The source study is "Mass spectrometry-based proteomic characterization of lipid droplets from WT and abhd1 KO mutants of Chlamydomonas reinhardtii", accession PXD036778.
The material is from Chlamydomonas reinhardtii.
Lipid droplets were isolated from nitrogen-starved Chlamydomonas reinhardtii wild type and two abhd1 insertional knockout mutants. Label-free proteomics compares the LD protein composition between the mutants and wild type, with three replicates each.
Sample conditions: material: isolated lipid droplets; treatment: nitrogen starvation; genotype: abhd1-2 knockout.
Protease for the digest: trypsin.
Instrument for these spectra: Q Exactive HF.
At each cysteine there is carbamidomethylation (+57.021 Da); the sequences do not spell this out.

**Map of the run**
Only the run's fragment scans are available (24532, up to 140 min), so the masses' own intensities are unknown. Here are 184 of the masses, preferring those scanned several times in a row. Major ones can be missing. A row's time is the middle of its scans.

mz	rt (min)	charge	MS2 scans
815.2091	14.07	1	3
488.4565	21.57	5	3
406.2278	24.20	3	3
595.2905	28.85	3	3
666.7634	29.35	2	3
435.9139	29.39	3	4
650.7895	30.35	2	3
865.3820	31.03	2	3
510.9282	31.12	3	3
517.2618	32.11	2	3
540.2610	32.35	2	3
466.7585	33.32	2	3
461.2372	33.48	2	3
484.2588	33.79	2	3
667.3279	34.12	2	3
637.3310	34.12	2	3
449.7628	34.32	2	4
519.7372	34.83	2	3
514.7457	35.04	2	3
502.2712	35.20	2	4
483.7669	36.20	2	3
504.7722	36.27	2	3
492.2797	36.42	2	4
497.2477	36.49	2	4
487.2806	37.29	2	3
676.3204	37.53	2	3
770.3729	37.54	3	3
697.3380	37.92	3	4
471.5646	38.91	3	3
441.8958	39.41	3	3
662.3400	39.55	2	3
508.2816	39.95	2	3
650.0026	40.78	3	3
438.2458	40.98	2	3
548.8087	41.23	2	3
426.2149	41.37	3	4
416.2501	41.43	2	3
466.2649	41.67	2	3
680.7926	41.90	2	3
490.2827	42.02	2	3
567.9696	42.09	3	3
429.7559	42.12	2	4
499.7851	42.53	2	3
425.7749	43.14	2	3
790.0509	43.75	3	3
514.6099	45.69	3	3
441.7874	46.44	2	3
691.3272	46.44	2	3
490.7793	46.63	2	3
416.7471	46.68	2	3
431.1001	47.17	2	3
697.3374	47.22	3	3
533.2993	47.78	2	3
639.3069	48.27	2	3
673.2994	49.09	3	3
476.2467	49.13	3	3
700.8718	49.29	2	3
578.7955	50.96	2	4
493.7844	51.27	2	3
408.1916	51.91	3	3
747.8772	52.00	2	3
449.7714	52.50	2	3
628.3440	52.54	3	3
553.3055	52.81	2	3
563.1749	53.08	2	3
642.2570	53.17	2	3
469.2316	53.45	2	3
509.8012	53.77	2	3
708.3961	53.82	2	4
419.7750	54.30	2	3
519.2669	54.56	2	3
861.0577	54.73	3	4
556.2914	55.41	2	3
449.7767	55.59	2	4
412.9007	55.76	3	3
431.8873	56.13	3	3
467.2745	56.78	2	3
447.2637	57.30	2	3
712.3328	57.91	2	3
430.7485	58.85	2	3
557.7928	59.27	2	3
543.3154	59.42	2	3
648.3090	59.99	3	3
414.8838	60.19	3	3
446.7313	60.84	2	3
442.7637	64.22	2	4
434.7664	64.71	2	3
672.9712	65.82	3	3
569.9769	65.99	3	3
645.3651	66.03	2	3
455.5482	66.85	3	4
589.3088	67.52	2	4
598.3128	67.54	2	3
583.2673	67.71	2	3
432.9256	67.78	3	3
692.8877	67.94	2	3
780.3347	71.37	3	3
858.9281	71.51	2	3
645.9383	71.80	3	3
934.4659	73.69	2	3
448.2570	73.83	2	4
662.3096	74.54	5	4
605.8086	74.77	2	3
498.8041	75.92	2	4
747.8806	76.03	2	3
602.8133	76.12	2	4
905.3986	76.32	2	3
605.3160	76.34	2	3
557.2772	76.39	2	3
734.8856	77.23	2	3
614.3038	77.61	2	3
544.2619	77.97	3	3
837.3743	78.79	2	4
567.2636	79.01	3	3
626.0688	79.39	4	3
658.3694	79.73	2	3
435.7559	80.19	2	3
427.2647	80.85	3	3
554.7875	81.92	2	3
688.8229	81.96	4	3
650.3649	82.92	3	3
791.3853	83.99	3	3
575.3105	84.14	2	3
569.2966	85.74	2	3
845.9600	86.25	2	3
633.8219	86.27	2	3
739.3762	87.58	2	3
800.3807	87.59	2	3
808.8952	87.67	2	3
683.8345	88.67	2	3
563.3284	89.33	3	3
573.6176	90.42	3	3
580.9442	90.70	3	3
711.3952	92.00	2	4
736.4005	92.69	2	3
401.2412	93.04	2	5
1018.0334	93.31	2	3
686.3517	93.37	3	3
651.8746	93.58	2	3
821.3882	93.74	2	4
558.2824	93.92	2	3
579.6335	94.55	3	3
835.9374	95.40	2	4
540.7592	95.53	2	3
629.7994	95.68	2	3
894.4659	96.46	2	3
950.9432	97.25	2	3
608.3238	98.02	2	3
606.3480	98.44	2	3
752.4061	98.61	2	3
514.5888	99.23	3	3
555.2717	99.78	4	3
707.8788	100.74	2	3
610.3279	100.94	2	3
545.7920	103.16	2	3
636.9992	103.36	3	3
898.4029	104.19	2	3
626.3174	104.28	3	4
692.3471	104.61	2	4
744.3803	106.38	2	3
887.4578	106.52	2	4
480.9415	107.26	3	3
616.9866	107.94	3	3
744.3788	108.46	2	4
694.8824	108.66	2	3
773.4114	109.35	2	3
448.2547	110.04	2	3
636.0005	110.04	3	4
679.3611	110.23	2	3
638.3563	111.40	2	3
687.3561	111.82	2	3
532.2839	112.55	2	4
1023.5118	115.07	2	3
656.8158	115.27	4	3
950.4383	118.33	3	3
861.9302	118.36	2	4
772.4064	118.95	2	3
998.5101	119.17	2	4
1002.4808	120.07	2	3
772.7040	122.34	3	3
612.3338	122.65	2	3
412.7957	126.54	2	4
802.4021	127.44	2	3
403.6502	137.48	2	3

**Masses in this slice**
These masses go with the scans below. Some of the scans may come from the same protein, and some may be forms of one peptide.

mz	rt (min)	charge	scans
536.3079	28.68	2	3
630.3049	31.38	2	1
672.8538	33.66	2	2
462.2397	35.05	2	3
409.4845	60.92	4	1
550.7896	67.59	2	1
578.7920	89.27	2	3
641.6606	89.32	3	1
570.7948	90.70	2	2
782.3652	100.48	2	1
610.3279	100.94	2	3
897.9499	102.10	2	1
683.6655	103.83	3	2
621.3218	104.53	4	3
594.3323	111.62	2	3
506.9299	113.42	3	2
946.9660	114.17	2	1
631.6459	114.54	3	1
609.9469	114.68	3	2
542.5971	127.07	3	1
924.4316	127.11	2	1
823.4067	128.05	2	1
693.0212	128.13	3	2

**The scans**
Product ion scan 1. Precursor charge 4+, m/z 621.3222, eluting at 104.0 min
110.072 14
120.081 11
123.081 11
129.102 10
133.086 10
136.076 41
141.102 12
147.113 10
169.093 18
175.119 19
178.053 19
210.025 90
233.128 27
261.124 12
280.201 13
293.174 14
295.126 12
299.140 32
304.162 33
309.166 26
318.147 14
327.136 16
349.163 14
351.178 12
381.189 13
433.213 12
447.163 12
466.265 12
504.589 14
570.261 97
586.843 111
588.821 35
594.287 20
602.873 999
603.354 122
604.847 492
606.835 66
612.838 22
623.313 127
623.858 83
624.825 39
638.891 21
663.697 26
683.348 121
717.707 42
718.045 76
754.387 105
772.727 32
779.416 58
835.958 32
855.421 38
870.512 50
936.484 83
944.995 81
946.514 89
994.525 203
Explained peaks:
110.072 → immonium H
136.076 → immonium Y
141.102 → a2
175.119 → y1
304.162 → y2
381.189 → SVGH internal
570.261 → y4
594.287 → b5
683.348 → y5
717.707 → y18³⁺
718.045 → y18³⁺+i
754.387 → y6
779.416 → y14²⁺
835.958 → y15²⁺
936.484 → y16-NH3²⁺
944.995 → y16²⁺
994.525 → y17²⁺
Peptide call: APYYVW[+31.9898]IGRLPSVGHALHEER - 90%
From: Betaine lipid synthase (BTA1, Q6DN05)

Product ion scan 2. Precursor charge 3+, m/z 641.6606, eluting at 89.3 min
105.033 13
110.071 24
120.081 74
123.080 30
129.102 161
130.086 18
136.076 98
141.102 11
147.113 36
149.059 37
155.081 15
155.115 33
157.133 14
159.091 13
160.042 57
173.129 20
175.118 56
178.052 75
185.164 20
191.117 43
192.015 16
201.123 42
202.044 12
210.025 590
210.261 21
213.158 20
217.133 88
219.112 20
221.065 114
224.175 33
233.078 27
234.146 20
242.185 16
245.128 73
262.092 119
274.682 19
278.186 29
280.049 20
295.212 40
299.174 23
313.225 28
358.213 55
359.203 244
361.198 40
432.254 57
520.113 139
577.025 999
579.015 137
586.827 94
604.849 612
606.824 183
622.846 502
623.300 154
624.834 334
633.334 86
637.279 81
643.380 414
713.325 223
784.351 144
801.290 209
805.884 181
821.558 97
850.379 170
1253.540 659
Explained peaks:
110.071 → immonium H
120.081 → immonium F
129.102 → y1-H2O
130.086 → y1-NH3
147.113 → y1
159.091 → immonium W
224.175 → b2-H2O
234.146 → y2
242.185 → b2
295.212 → b3-H2O
313.225 → b3
713.325 → y5
805.884 → y13²⁺
850.379 → y6
1253.540 → y10
Peptide call: KLAPFLSQTSHNFW[+31.9898]SK - 40%; else none of these - 60%
From: Betaine lipid synthase (BTA1, Q6DN05), if the peptide is right

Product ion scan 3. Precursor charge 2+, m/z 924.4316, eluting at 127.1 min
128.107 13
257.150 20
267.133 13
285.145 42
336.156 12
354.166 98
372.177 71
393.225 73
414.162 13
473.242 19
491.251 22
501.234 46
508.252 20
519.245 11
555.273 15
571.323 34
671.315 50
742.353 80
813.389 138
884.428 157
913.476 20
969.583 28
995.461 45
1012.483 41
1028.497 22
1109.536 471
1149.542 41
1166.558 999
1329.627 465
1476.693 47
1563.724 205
Explained peaks:
128.107 → a1
257.150 → a2
267.133 → b2-H2O
285.145 → b2
354.166 → b3-H2O
372.177 → b3
393.225 → y3
491.251 → a4
501.234 → b4-H2O
508.252 → y4
519.245 → b4
555.273 → y10²⁺
671.315 → y5
742.353 → y6
813.389 → y7
884.428 → y8
995.461 → y9-NH3
1012.483 → y9
1109.536 → y10
1149.542 → y11-NH3
1166.558 → y11
1329.627 → y12
1476.693 → y13
1563.724 → y14
Peptide call: [+42.0106]-LESFYGPQAAAYDAFR - 85%; else none of these - 15%
From: Betaine lipid synthase (BTA1, Q6DN05)

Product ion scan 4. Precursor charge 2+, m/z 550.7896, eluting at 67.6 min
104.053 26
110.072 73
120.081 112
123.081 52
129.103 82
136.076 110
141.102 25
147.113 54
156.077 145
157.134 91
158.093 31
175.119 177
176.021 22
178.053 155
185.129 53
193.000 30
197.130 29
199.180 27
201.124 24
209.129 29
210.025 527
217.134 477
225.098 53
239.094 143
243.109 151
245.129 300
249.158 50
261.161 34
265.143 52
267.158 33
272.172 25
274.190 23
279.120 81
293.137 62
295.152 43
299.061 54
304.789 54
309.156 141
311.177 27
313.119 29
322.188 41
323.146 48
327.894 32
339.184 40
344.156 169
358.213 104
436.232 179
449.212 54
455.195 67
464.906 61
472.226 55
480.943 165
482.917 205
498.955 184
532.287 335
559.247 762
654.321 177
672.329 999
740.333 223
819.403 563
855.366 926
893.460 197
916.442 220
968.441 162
Explained peaks:
110.072 → immonium H
120.081 → immonium F
156.077 → y1
157.134 → a2
185.129 → b2
225.098 → y2-H2O
243.109 → y2
344.156 → y3
358.213 → PFL internal
559.247 → y5
654.321 → y6-H2O
672.329 → y6
819.403 → y7
916.442 → y8
Peptide call: LAPFLSQTSH - 99%
From: Betaine lipid synthase (BTA1, Q6DN05)

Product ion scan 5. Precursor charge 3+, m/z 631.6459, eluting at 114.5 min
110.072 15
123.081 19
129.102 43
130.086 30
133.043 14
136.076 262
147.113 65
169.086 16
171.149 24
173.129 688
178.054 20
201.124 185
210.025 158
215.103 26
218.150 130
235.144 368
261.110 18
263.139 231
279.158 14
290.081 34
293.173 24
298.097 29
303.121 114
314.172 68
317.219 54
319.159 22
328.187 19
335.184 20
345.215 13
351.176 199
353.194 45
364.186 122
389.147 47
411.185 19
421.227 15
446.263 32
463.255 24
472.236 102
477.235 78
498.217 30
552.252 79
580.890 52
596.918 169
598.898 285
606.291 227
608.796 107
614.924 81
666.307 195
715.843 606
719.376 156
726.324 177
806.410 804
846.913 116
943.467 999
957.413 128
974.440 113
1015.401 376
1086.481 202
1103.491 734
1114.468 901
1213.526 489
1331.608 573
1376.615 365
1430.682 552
Explained peaks:
110.072 → immonium H
129.102 → y1-H2O
130.086 → y1-NH3
133.043 → immonium C(cam)
136.076 → immonium Y
147.113 → y1
173.129 → a2
201.124 → b2
215.103 → VD internal
218.150 → y2
235.144 → YV-CO internal
263.139 → YV internal
290.081 → CE internal
298.097 → CH internal
314.172 → VVD internal
317.219 → y3
328.187 → VDL internal
364.186 → b3
389.147 → DLC internal
446.263 → y4
463.255 → b4
472.236 → y8²⁺
477.235 → YVVD internal
498.217 → LCHS internal
552.252 → y9²⁺
606.291 → y5
608.796 → y10²⁺
666.307 → y11²⁺
715.843 → y12²⁺
719.376 → y6
806.410 → y7
846.913 → y14²⁺
943.467 → y8
1086.481 → y9-NH3
1103.491 → y9
1331.608 → y11
1430.682 → y12
Peptide call: SIYVVDLCHSLCEVAK - 99%
From: Betaine lipid synthase (BTA1, Q6DN05)

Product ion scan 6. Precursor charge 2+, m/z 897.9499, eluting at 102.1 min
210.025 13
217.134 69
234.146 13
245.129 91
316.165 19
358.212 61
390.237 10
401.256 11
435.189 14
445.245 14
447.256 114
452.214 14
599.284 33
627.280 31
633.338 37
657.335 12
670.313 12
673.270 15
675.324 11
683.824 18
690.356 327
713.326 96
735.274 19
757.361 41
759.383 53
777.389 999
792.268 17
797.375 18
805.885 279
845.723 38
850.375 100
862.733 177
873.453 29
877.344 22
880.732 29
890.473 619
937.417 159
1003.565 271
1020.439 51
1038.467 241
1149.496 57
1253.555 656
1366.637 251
Against scan 4, this peptide measures about 694.32 Da heavier. Shifted by that mass: scan 4's y2 to 937.417 (y7 here), y3 to 1038.467 (y8 here), y5 to 1253.555 (y10 here), y6 to 1366.637 (y11 here).
Explained peaks:
217.134 → PF-CO internal
234.146 → y2
245.129 → PF internal
316.165 → APF internal
358.212 → PFL internal
435.189 → y3-NH3
445.245 → PFLS internal
452.214 → y3
599.284 → y4
627.280 → y10²⁺
683.824 → y11²⁺
713.326 → y5
757.361 → y12²⁺
797.375 → y13-NH3²⁺
805.885 → y13²⁺
937.417 → y7
1038.467 → y8
1149.496 → y9-NH3
1253.555 → y10
1366.637 → y11
Peptide call: LAPFLSQTSHNFW[+31.9898]SK - 90%
From: Betaine lipid synthase (BTA1, Q6DN05)

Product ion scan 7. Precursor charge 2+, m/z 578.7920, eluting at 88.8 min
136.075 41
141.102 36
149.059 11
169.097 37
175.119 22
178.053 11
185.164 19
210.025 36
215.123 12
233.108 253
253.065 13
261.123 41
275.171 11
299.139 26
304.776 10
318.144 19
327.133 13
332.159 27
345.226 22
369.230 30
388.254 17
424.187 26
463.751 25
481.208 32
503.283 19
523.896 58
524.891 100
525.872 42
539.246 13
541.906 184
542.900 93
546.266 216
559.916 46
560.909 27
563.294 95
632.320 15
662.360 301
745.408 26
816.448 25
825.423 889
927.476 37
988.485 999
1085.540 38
Explained peaks:
136.075 → immonium Y
141.102 → a2
169.097 → b2
175.119 → y1
261.123 → PY internal
299.139 → YY-CO internal
318.144 → VW[+31.9898] internal
327.133 → YY internal
332.159 → b3
345.226 → y3
424.187 → PYY internal
481.208 → YVW[+31.9898] internal
546.266 → y4-NH3
563.294 → y4
662.360 → y5
825.423 → y6
988.485 → y7
1085.540 → y8
Peptide call: APYYVW[+31.9898]IGR - 90%
From: Betaine lipid synthase (BTA1, Q6DN05)

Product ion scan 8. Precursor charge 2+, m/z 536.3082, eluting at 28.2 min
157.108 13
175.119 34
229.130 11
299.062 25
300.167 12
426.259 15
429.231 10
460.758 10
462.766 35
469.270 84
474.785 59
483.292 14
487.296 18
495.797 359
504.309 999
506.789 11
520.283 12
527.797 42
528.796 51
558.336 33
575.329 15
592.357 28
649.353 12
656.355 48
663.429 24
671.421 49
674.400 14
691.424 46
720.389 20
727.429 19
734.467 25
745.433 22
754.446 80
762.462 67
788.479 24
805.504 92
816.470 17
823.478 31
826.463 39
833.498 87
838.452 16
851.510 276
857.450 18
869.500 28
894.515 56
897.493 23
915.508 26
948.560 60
Explained peaks:
157.108 → y1-H2O
175.119 → y1
229.130 → y2-NH3
300.167 → y3-NH3
487.296 → y5
504.309 → precursor-CH4SO²⁺
527.797 → precursor-NH3²⁺
558.336 → y6
592.357 → b6-CH4SO
656.355 → b6
671.421 → y7
691.424 → b7-CH4SO
762.462 → b8-CH4SO
826.463 → b8
833.498 → b9-CH4SO
851.510 → y9-CH4SO
869.500 → a9
897.493 → b9
915.508 → y9
Peptide call: RPM[+15.9949]LAAVAAR - 90%
From: Betaine lipid synthase (BTA1, Q6DN05)

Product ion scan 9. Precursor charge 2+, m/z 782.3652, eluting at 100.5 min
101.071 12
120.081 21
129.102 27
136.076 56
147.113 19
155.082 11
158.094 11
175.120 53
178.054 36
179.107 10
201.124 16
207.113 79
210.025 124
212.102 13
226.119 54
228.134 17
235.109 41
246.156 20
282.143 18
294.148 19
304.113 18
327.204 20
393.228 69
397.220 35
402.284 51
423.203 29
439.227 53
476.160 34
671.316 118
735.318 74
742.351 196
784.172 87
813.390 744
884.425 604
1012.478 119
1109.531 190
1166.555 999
Relative to scan 3, this peptide measures about 284.13 Da lighter. The peaks in common include scan 3's y3, y5, y6, y7, y8, y9, y10 and y11. Shifted by that mass: that scan's b4 to 235.109 (b2 here).
Explained peaks:
101.071 → immonium Q
120.081 → immonium F
136.076 → immonium Y
155.082 → GP internal
158.094 → y1-NH3
175.120 → y1
207.113 → a2
226.119 → PQ internal
235.109 → b2
393.228 → y3
439.227 → PQAAA internal
671.316 → y5
742.351 → y6
813.390 → y7
884.425 → y8
1012.478 → y9
1109.531 → y10
1166.555 → y11
Peptide call: SFYGPQAAAYDAFR - 99%
From: Betaine lipid synthase (BTA1, Q6DN05)

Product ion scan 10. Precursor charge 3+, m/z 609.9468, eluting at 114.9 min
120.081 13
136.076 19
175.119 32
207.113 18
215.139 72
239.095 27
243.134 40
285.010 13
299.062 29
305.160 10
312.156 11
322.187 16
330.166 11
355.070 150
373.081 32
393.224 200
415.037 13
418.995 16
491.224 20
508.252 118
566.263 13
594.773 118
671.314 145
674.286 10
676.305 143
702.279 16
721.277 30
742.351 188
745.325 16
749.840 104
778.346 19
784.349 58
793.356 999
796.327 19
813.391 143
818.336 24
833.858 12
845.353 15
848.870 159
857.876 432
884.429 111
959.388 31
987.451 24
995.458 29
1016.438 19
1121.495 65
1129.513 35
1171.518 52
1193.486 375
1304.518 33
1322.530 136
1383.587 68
Explained peaks: nothing assigned
Peptide call: unidentified

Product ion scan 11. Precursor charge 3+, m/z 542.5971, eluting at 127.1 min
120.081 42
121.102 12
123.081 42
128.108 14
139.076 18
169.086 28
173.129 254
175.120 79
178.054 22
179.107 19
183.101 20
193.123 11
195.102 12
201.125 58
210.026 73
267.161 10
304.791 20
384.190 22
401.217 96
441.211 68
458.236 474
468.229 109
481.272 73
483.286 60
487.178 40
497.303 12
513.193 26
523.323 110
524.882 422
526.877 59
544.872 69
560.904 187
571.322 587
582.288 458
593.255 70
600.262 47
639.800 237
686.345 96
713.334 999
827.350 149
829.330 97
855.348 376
Explained peaks:
120.081 → immonium F
173.129 → a2
175.120 → y1
201.125 → b2
384.190 → y3-NH3
401.217 → y3
441.211 → y4-NH3
458.236 → y4
513.193 → FDID[+21.9819] internal
571.322 → y5
582.288 → y10²⁺
639.800 → y11²⁺
686.345 → y6
713.334 → y12²⁺
827.350 → b7
Peptide call: SIFDIDNIDIGPER, carrying a sodium ion in place of a proton (+21.982 Da) at an undetermined site - 90%
From: Betaine lipid synthase (BTA1, Q6DN05)

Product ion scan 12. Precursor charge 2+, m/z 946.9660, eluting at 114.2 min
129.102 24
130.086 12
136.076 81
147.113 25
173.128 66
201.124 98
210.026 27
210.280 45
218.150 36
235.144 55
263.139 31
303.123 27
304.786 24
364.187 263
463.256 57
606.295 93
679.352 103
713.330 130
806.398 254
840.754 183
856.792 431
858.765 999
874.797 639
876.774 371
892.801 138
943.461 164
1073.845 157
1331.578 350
The same neutral mass as scan 5, at another charge and at about the same time. Shared peaks include scan 5's b2, b3, b4, y1, y2, y5 and y8.
Explained peaks:
129.102 → y1-H2O
130.086 → y1-NH3
136.076 → immonium Y
147.113 → y1
173.128 → a2
201.124 → b2
218.150 → y2
364.187 → b3
463.256 → b4
606.295 → y5
943.461 → y8
Peptide call: SIYVVDLCHSLCEVAK - 99%
From: Betaine lipid synthase (BTA1, Q6DN05)

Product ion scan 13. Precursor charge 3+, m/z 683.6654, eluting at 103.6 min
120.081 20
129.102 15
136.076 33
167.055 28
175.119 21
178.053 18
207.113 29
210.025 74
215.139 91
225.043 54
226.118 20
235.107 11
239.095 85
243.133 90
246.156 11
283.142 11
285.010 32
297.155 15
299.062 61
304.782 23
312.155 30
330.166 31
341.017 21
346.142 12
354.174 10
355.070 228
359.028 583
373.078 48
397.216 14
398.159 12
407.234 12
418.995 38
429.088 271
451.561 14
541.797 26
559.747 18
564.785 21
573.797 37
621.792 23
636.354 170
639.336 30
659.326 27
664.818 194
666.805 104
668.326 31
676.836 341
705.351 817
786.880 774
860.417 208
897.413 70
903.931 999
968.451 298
Explained peaks:
120.081 → immonium F
136.076 → immonium Y
175.119 → y1
207.113 → SF-CO internal
215.139 → a2
226.118 → PQ internal
235.107 → SF internal
243.133 → b2
283.142 → GPQ internal
297.155 → PQA internal
312.155 → b3-H2O
330.166 → b3
354.174 → GPQA internal
636.354 → y5
668.326 → y12-NH3²⁺
676.836 → y12²⁺
705.351 → y13²⁺
786.880 → y14²⁺
860.417 → y15²⁺
897.413 → y7-NH3
903.931 → y16²⁺
968.451 → y17²⁺
Peptide call: LESFYGPQAAAYDAFRSR - 90%
From: Betaine lipid synthase (BTA1, Q6DN05)

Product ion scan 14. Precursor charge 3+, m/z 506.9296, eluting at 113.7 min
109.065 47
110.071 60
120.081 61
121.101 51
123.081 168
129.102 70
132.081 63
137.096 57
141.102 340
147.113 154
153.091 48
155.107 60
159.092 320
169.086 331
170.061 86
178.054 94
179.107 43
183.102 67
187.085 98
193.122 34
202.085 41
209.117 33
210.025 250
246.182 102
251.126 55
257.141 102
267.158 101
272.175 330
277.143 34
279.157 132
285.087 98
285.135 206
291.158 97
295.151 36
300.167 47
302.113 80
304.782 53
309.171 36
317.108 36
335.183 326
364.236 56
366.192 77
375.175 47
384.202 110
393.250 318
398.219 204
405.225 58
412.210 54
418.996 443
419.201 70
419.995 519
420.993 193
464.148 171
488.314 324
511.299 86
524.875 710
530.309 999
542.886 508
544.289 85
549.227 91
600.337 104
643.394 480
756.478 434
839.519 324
Explained peaks:
110.071 → immonium H
120.081 → immonium F
129.102 → y1-H2O
147.113 → y1
159.092 → immonium W
246.182 → y2
272.175 → a2
317.108 → DSN internal
364.236 → LIH internal
384.202 → HFV internal
393.250 → y3
398.219 → IHF internal
464.148 → DSNM[+15.9949] internal
511.299 → LIHF internal
530.309 → y4
544.289 → y9-NH3²⁺
643.394 → y5
756.478 → y6
839.519 → y7-CH4SO
Peptide call: LWDSNM[+15.9949]LIHFVK - 99%
From: Betaine lipid synthase (BTA1, Q6DN05)

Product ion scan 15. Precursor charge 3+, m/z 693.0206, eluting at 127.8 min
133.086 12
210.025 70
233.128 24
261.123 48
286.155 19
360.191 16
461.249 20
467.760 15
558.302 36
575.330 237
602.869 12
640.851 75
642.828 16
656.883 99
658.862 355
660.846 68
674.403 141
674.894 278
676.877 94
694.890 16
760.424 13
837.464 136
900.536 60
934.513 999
Explained peaks:
233.128 → PY-CO internal
261.123 → PY internal
286.155 → b2
360.191 → PYV internal
461.249 → y3-NH3
467.760 → y7²⁺
558.302 → y4-NH3
575.330 → y4
674.403 → y5
837.464 → y6
934.513 → y7
Peptide call: VWEQNTQGSIPYVPW[+3.9949]LR - 40%; else none of these - 60%
From: Betaine lipid synthase (BTA1, Q6DN05), if the peptide is right

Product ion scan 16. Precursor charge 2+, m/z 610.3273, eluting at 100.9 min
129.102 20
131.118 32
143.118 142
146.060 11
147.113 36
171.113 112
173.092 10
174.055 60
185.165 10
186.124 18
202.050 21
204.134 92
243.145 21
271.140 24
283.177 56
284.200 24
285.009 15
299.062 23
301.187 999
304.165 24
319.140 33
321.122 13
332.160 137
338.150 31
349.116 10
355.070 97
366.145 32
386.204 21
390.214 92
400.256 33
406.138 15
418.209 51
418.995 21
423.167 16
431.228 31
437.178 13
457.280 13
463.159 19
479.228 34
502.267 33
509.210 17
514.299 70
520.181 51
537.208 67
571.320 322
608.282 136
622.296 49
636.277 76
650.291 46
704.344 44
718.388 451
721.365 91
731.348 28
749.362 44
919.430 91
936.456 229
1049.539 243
Explained peaks:
129.102 → y1-H2O
143.118 → a2
147.113 → y1
171.113 → b2
186.124 → y2-H2O
204.134 → y2
271.140 → GGGV internal
283.177 → y3-H2O
284.200 → b3
301.187 → y3
304.165 → LW[+31.9898]-CO internal
319.140 → FGGG internal
332.160 → LW[+31.9898] internal
338.150 → W[+31.9898]F-CO internal
366.145 → W[+31.9898]F internal
400.256 → y4
423.167 → W[+31.9898]FG internal
431.228 → VLW[+31.9898] internal
457.280 → y5
479.228 → LW[+31.9898]F internal
502.267 → b4
514.299 → y6
571.320 → y7
718.388 → y8
919.430 → y9-NH3
936.456 → y9
1049.539 → y10
Peptide call: AVLW[+31.9898]FGGGVPGK - 90%
From: Betaine lipid synthase (BTA1, Q6DN05)

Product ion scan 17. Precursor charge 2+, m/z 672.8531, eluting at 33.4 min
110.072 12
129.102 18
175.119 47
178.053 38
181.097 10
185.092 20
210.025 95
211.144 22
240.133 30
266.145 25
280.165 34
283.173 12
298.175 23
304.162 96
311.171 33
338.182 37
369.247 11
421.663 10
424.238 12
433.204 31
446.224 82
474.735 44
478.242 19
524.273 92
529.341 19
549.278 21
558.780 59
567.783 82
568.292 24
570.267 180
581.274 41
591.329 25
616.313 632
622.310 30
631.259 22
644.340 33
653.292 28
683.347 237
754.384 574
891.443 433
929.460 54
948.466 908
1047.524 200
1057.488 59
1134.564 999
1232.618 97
Compared with scan 1, this peptide measures about 1137.57 Da lighter. Recurring here: scan 1's y1, y2, y4, y5 and y6.
Explained peaks:
110.072 → immonium H
175.119 → y1
185.092 → PS internal
211.144 → b2
280.165 → b3-H2O
298.175 → b3
304.162 → y2
433.204 → y3
446.224 → y7²⁺
474.735 → y8²⁺
478.242 → PSVGH internal
524.273 → y9²⁺
549.278 → PSVGHA internal
558.780 → y10-H2O²⁺
567.783 → y10²⁺
570.267 → y4
591.329 → b6
616.313 → y11²⁺
683.347 → y5
754.384 → y6
891.443 → y7
948.466 → y8
1047.524 → y9
1134.564 → y10
Peptide call: LPSVGHALHEER - 99%
From: Betaine lipid synthase (BTA1, Q6DN05)

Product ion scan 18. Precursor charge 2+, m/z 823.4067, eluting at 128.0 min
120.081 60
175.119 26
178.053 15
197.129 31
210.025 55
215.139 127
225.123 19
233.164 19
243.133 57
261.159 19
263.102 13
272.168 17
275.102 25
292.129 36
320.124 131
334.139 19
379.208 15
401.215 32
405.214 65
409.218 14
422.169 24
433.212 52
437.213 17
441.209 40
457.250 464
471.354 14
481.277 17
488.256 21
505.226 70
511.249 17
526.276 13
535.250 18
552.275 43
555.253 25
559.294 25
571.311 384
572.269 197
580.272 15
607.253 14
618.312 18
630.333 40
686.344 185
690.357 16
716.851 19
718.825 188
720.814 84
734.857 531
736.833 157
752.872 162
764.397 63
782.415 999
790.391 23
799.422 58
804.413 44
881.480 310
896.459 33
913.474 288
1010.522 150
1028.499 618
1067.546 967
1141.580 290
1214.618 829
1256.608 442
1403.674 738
Relative to scan 11, this peptide measures about 20.03 Da heavier. Recurring here: scan 11's y1, y3, y5 and y6.
Explained peaks:
120.081 → immonium F
175.119 → y1
215.139 → a2
225.123 → b2-H2O
233.164 → IF-CO internal
243.133 → b2
261.159 → IF internal
263.102 → FD internal
401.215 → y3
441.209 → y4-NH3
505.226 → b4
571.311 → y5
618.312 → b5
686.344 → y6
799.422 → y7
913.474 → y8
1028.499 → y9
1141.580 → y10
1256.608 → y11
1403.674 → y12
Peptide call: [+42.0106]-SIFDIDNIDIGPER - 80%; else none of these - 20%
From: Betaine lipid synthase (BTA1, Q6DN05), if the peptide is right

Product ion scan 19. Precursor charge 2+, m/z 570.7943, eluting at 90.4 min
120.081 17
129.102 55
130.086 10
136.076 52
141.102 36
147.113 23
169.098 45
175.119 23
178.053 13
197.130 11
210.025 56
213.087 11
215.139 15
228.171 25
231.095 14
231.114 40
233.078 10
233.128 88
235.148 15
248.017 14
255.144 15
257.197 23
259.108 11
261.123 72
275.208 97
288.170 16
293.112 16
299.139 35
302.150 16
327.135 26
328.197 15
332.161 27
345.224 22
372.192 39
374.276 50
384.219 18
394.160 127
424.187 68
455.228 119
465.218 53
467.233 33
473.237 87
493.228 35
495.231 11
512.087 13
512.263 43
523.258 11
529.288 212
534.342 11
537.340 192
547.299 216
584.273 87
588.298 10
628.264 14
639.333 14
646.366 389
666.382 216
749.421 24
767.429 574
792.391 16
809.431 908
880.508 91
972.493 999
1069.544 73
Relative to scan 7, this peptide measures about 16.00 Da lighter. The peaks in common include that scan's b2, b3, y1 and y3. Moved by the same mass: that scan's y4 to 547.299, y5 to 646.366, y6 to 809.431, y7 to 972.493, y8 to 1069.544.
Explained peaks:
136.076 → immonium Y
141.102 → a2
169.098 → b2
175.119 → y1
233.128 → PY-CO internal
261.123 → PY internal
299.139 → YY-CO internal
302.150 → VW[+15.9949] internal
327.135 → YY internal
328.197 → y3-NH3
332.161 → b3
345.224 → y3
424.187 → PYY internal
467.233 → a4
495.231 → b4
523.258 → PYYV internal
529.288 → y4-H2O
547.299 → y4
646.366 → y5
809.431 → y6
972.493 → y7
1069.544 → y8
Peptide call: APYYVW[+15.9949]IGR - 90%
From: Betaine lipid synthase (BTA1, Q6DN05)

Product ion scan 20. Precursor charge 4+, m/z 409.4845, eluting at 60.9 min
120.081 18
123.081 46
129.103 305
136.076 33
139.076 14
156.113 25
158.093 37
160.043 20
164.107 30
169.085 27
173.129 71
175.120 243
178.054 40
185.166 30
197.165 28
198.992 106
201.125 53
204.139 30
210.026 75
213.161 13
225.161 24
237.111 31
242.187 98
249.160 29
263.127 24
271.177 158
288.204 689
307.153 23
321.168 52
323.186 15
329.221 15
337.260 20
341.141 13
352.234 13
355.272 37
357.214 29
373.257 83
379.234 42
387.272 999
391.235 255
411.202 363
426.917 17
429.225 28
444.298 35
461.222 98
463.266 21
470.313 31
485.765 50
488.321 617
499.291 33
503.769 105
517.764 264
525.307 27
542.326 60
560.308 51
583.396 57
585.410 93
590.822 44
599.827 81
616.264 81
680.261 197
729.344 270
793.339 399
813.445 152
Explained peaks:
158.093 → y1-NH3
173.129 → LS-CO internal
175.120 → y1
185.166 → VL-CO internal
201.125 → LS internal
213.161 → VL internal
225.161 → b2-NH3
242.187 → b2
271.177 → y2-NH3
288.204 → y2
329.221 → KLS internal
337.260 → b3-H2O
355.272 → b3
387.272 → y3
470.313 → y4-H2O
488.321 → y4
517.764 → b9²⁺
583.396 → y5-H2O
813.445 → y7-H2O
Peptide call: LKLSSM[+15.9949]KDDLTVLR - 99%
From: Betaine lipid synthase (BTA1, Q6DN05)

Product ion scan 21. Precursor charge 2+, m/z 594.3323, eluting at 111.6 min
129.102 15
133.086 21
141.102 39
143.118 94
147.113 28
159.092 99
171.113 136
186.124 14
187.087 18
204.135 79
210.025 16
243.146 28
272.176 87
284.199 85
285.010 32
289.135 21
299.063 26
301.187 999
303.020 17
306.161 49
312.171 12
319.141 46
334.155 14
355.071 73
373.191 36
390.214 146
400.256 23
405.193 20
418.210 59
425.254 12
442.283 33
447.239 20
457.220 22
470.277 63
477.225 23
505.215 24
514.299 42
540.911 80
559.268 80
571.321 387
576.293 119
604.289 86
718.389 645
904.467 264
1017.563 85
Relative to scan 16, this peptide measures about 31.99 Da lighter. The peaks in common include scan 16's b3, y1, y2, y3, y4, y6, y7 and y8. Shifted by that mass: scan 16's b4 to 470.277, y9 to 904.467.
Explained peaks:
129.102 → y1-H2O
143.118 → a2
147.113 → y1
159.092 → immonium W
171.113 → b2
186.124 → y2-H2O
204.135 → y2
284.199 → b3
301.187 → y3
306.161 → WF-CO internal
319.141 → FGGG internal
334.155 → WF internal
400.256 → y4
442.283 → a4
447.239 → LWF internal
470.277 → b4
514.299 → y6
571.321 → y7
718.389 → y8
904.467 → y9
Peptide call: AVLWFGGGVPGK - 99%
From: Betaine lipid synthase (BTA1, Q6DN05)

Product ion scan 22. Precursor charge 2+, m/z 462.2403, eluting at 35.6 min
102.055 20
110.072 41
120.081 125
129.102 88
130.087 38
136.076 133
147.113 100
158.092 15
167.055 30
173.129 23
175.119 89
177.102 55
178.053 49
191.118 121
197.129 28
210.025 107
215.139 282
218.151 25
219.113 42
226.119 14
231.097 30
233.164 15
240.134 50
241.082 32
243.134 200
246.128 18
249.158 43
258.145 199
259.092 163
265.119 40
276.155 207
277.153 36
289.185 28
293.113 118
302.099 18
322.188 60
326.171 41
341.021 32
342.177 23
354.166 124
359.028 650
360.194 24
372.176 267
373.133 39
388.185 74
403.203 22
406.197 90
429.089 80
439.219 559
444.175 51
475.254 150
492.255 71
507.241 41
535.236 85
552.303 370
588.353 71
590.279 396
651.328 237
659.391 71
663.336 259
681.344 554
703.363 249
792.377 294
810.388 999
Explained peaks:
102.055 → immonium E
129.102 → y1-H2O
130.087 → y1-NH3
136.076 → immonium Y
147.113 → y1
215.139 → a2
231.097 → EE-CO internal
241.082 → EE-H2O internal
243.134 → b2
249.158 → LY-CO internal
258.145 → y2-H2O
259.092 → EE internal
265.119 → YE-CO internal
276.155 → y2
277.153 → LY internal
293.113 → YE internal
354.166 → b3-H2O
372.176 → b3
388.185 → ELY-H2O internal
406.197 → ELY internal
439.219 → y3
535.236 → EELY internal
552.303 → y4
663.336 → y5-H2O
681.344 → y5
792.377 → y6-H2O
810.388 → y6
Peptide call: IEELYEK - 99%
From: Betaine lipid synthase (BTA1, Q6DN05)

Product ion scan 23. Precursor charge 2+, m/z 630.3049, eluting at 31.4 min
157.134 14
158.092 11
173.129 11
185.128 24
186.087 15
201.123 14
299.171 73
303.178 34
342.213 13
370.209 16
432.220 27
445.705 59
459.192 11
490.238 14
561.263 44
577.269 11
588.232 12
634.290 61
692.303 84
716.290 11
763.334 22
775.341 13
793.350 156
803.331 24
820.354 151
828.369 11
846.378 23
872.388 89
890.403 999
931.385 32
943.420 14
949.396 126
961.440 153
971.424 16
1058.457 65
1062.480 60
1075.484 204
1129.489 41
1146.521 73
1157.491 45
Explained peaks:
157.134 → a2
158.092 → y1-NH3
185.128 → b2
186.087 → AN internal
299.171 → b3
303.178 → y2
342.213 → a4
370.209 → b4
432.220 → y3
445.705 → y7²⁺
459.192 → PTME internal
561.263 → y4
588.232 → PTMEE internal
692.303 → y5
716.290 → PTMEEQ internal
775.341 → y6-H2O
793.350 → y6
872.388 → y7-H2O
890.403 → y7
961.440 → y8
1058.457 → y9-NH3
1075.484 → y9
1129.489 → y10-NH3
1146.521 → y10
Peptide call: LANAPTMEEQR - 99%
From: Betaine lipid synthase (BTA1, Q6DN05)

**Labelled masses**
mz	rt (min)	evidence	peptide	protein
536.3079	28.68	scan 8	RPM[+15.9949]LAAVAAR	BTA1
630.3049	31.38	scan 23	LANAPTMEEQR	BTA1
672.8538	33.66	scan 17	LPSVGHALHEER	BTA1
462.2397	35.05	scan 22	IEELYEK	BTA1
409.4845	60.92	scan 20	LKLSSM[+15.9949]KDDLTVLR	BTA1
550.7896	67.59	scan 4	LAPFLSQTSH	BTA1
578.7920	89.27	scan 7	APYYVW[+31.9898]IGR	BTA1
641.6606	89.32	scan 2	KLAPFLSQTSHNFW[+31.9898]SK (only a guess)	BTA1, if the peptide is right
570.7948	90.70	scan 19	APYYVW[+15.9949]IGR	BTA1
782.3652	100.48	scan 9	SFYGPQAAAYDAFR	BTA1
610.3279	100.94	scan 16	AVLW[+31.9898]FGGGVPGK	BTA1
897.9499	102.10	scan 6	LAPFLSQTSHNFW[+31.9898]SK	BTA1
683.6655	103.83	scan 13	LESFYGPQAAAYDAFRSR	BTA1
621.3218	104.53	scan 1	APYYVW[+31.9898]IGRLPSVGHALHEER	BTA1
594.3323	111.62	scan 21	AVLWFGGGVPGK	BTA1
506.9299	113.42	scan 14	LWDSNM[+15.9949]LIHFVK	BTA1
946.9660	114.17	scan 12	SIYVVDLCHSLCEVAK	BTA1
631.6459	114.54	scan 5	SIYVVDLCHSLCEVAK	BTA1
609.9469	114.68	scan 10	unlabelled	-
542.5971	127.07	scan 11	SIFDIDNIDIGPER plus a sodium ion in place of a proton (+21.982 Da), site not determined	BTA1
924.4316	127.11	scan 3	[+42.0106]-LESFYGPQAAAYDAFR	BTA1
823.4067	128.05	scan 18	[+42.0106]-SIFDIDNIDIGPER (uncertain)	BTA1, if the peptide is right
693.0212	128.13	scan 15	VWEQNTQGSIPYVPW[+3.9949]LR (only a guess)	BTA1, if the peptide is right

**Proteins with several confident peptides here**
- Scans 1, 3, 4, 5, 6, 7, 8, 9, 11, 12, 13, 14, 16, 17, 19, 20, 21, 22 and 23: 16 peptides of Betaine lipid synthase (BTA1, Q6DN05). These scans cover residues 22-35, 51-68, 74-83, 117-132, 220-233, 261-281, 377-383, 385-399, 437-447, 449-460 and 482-493 of its 666 residues. Scans 2, 15 and 18 may belong here too.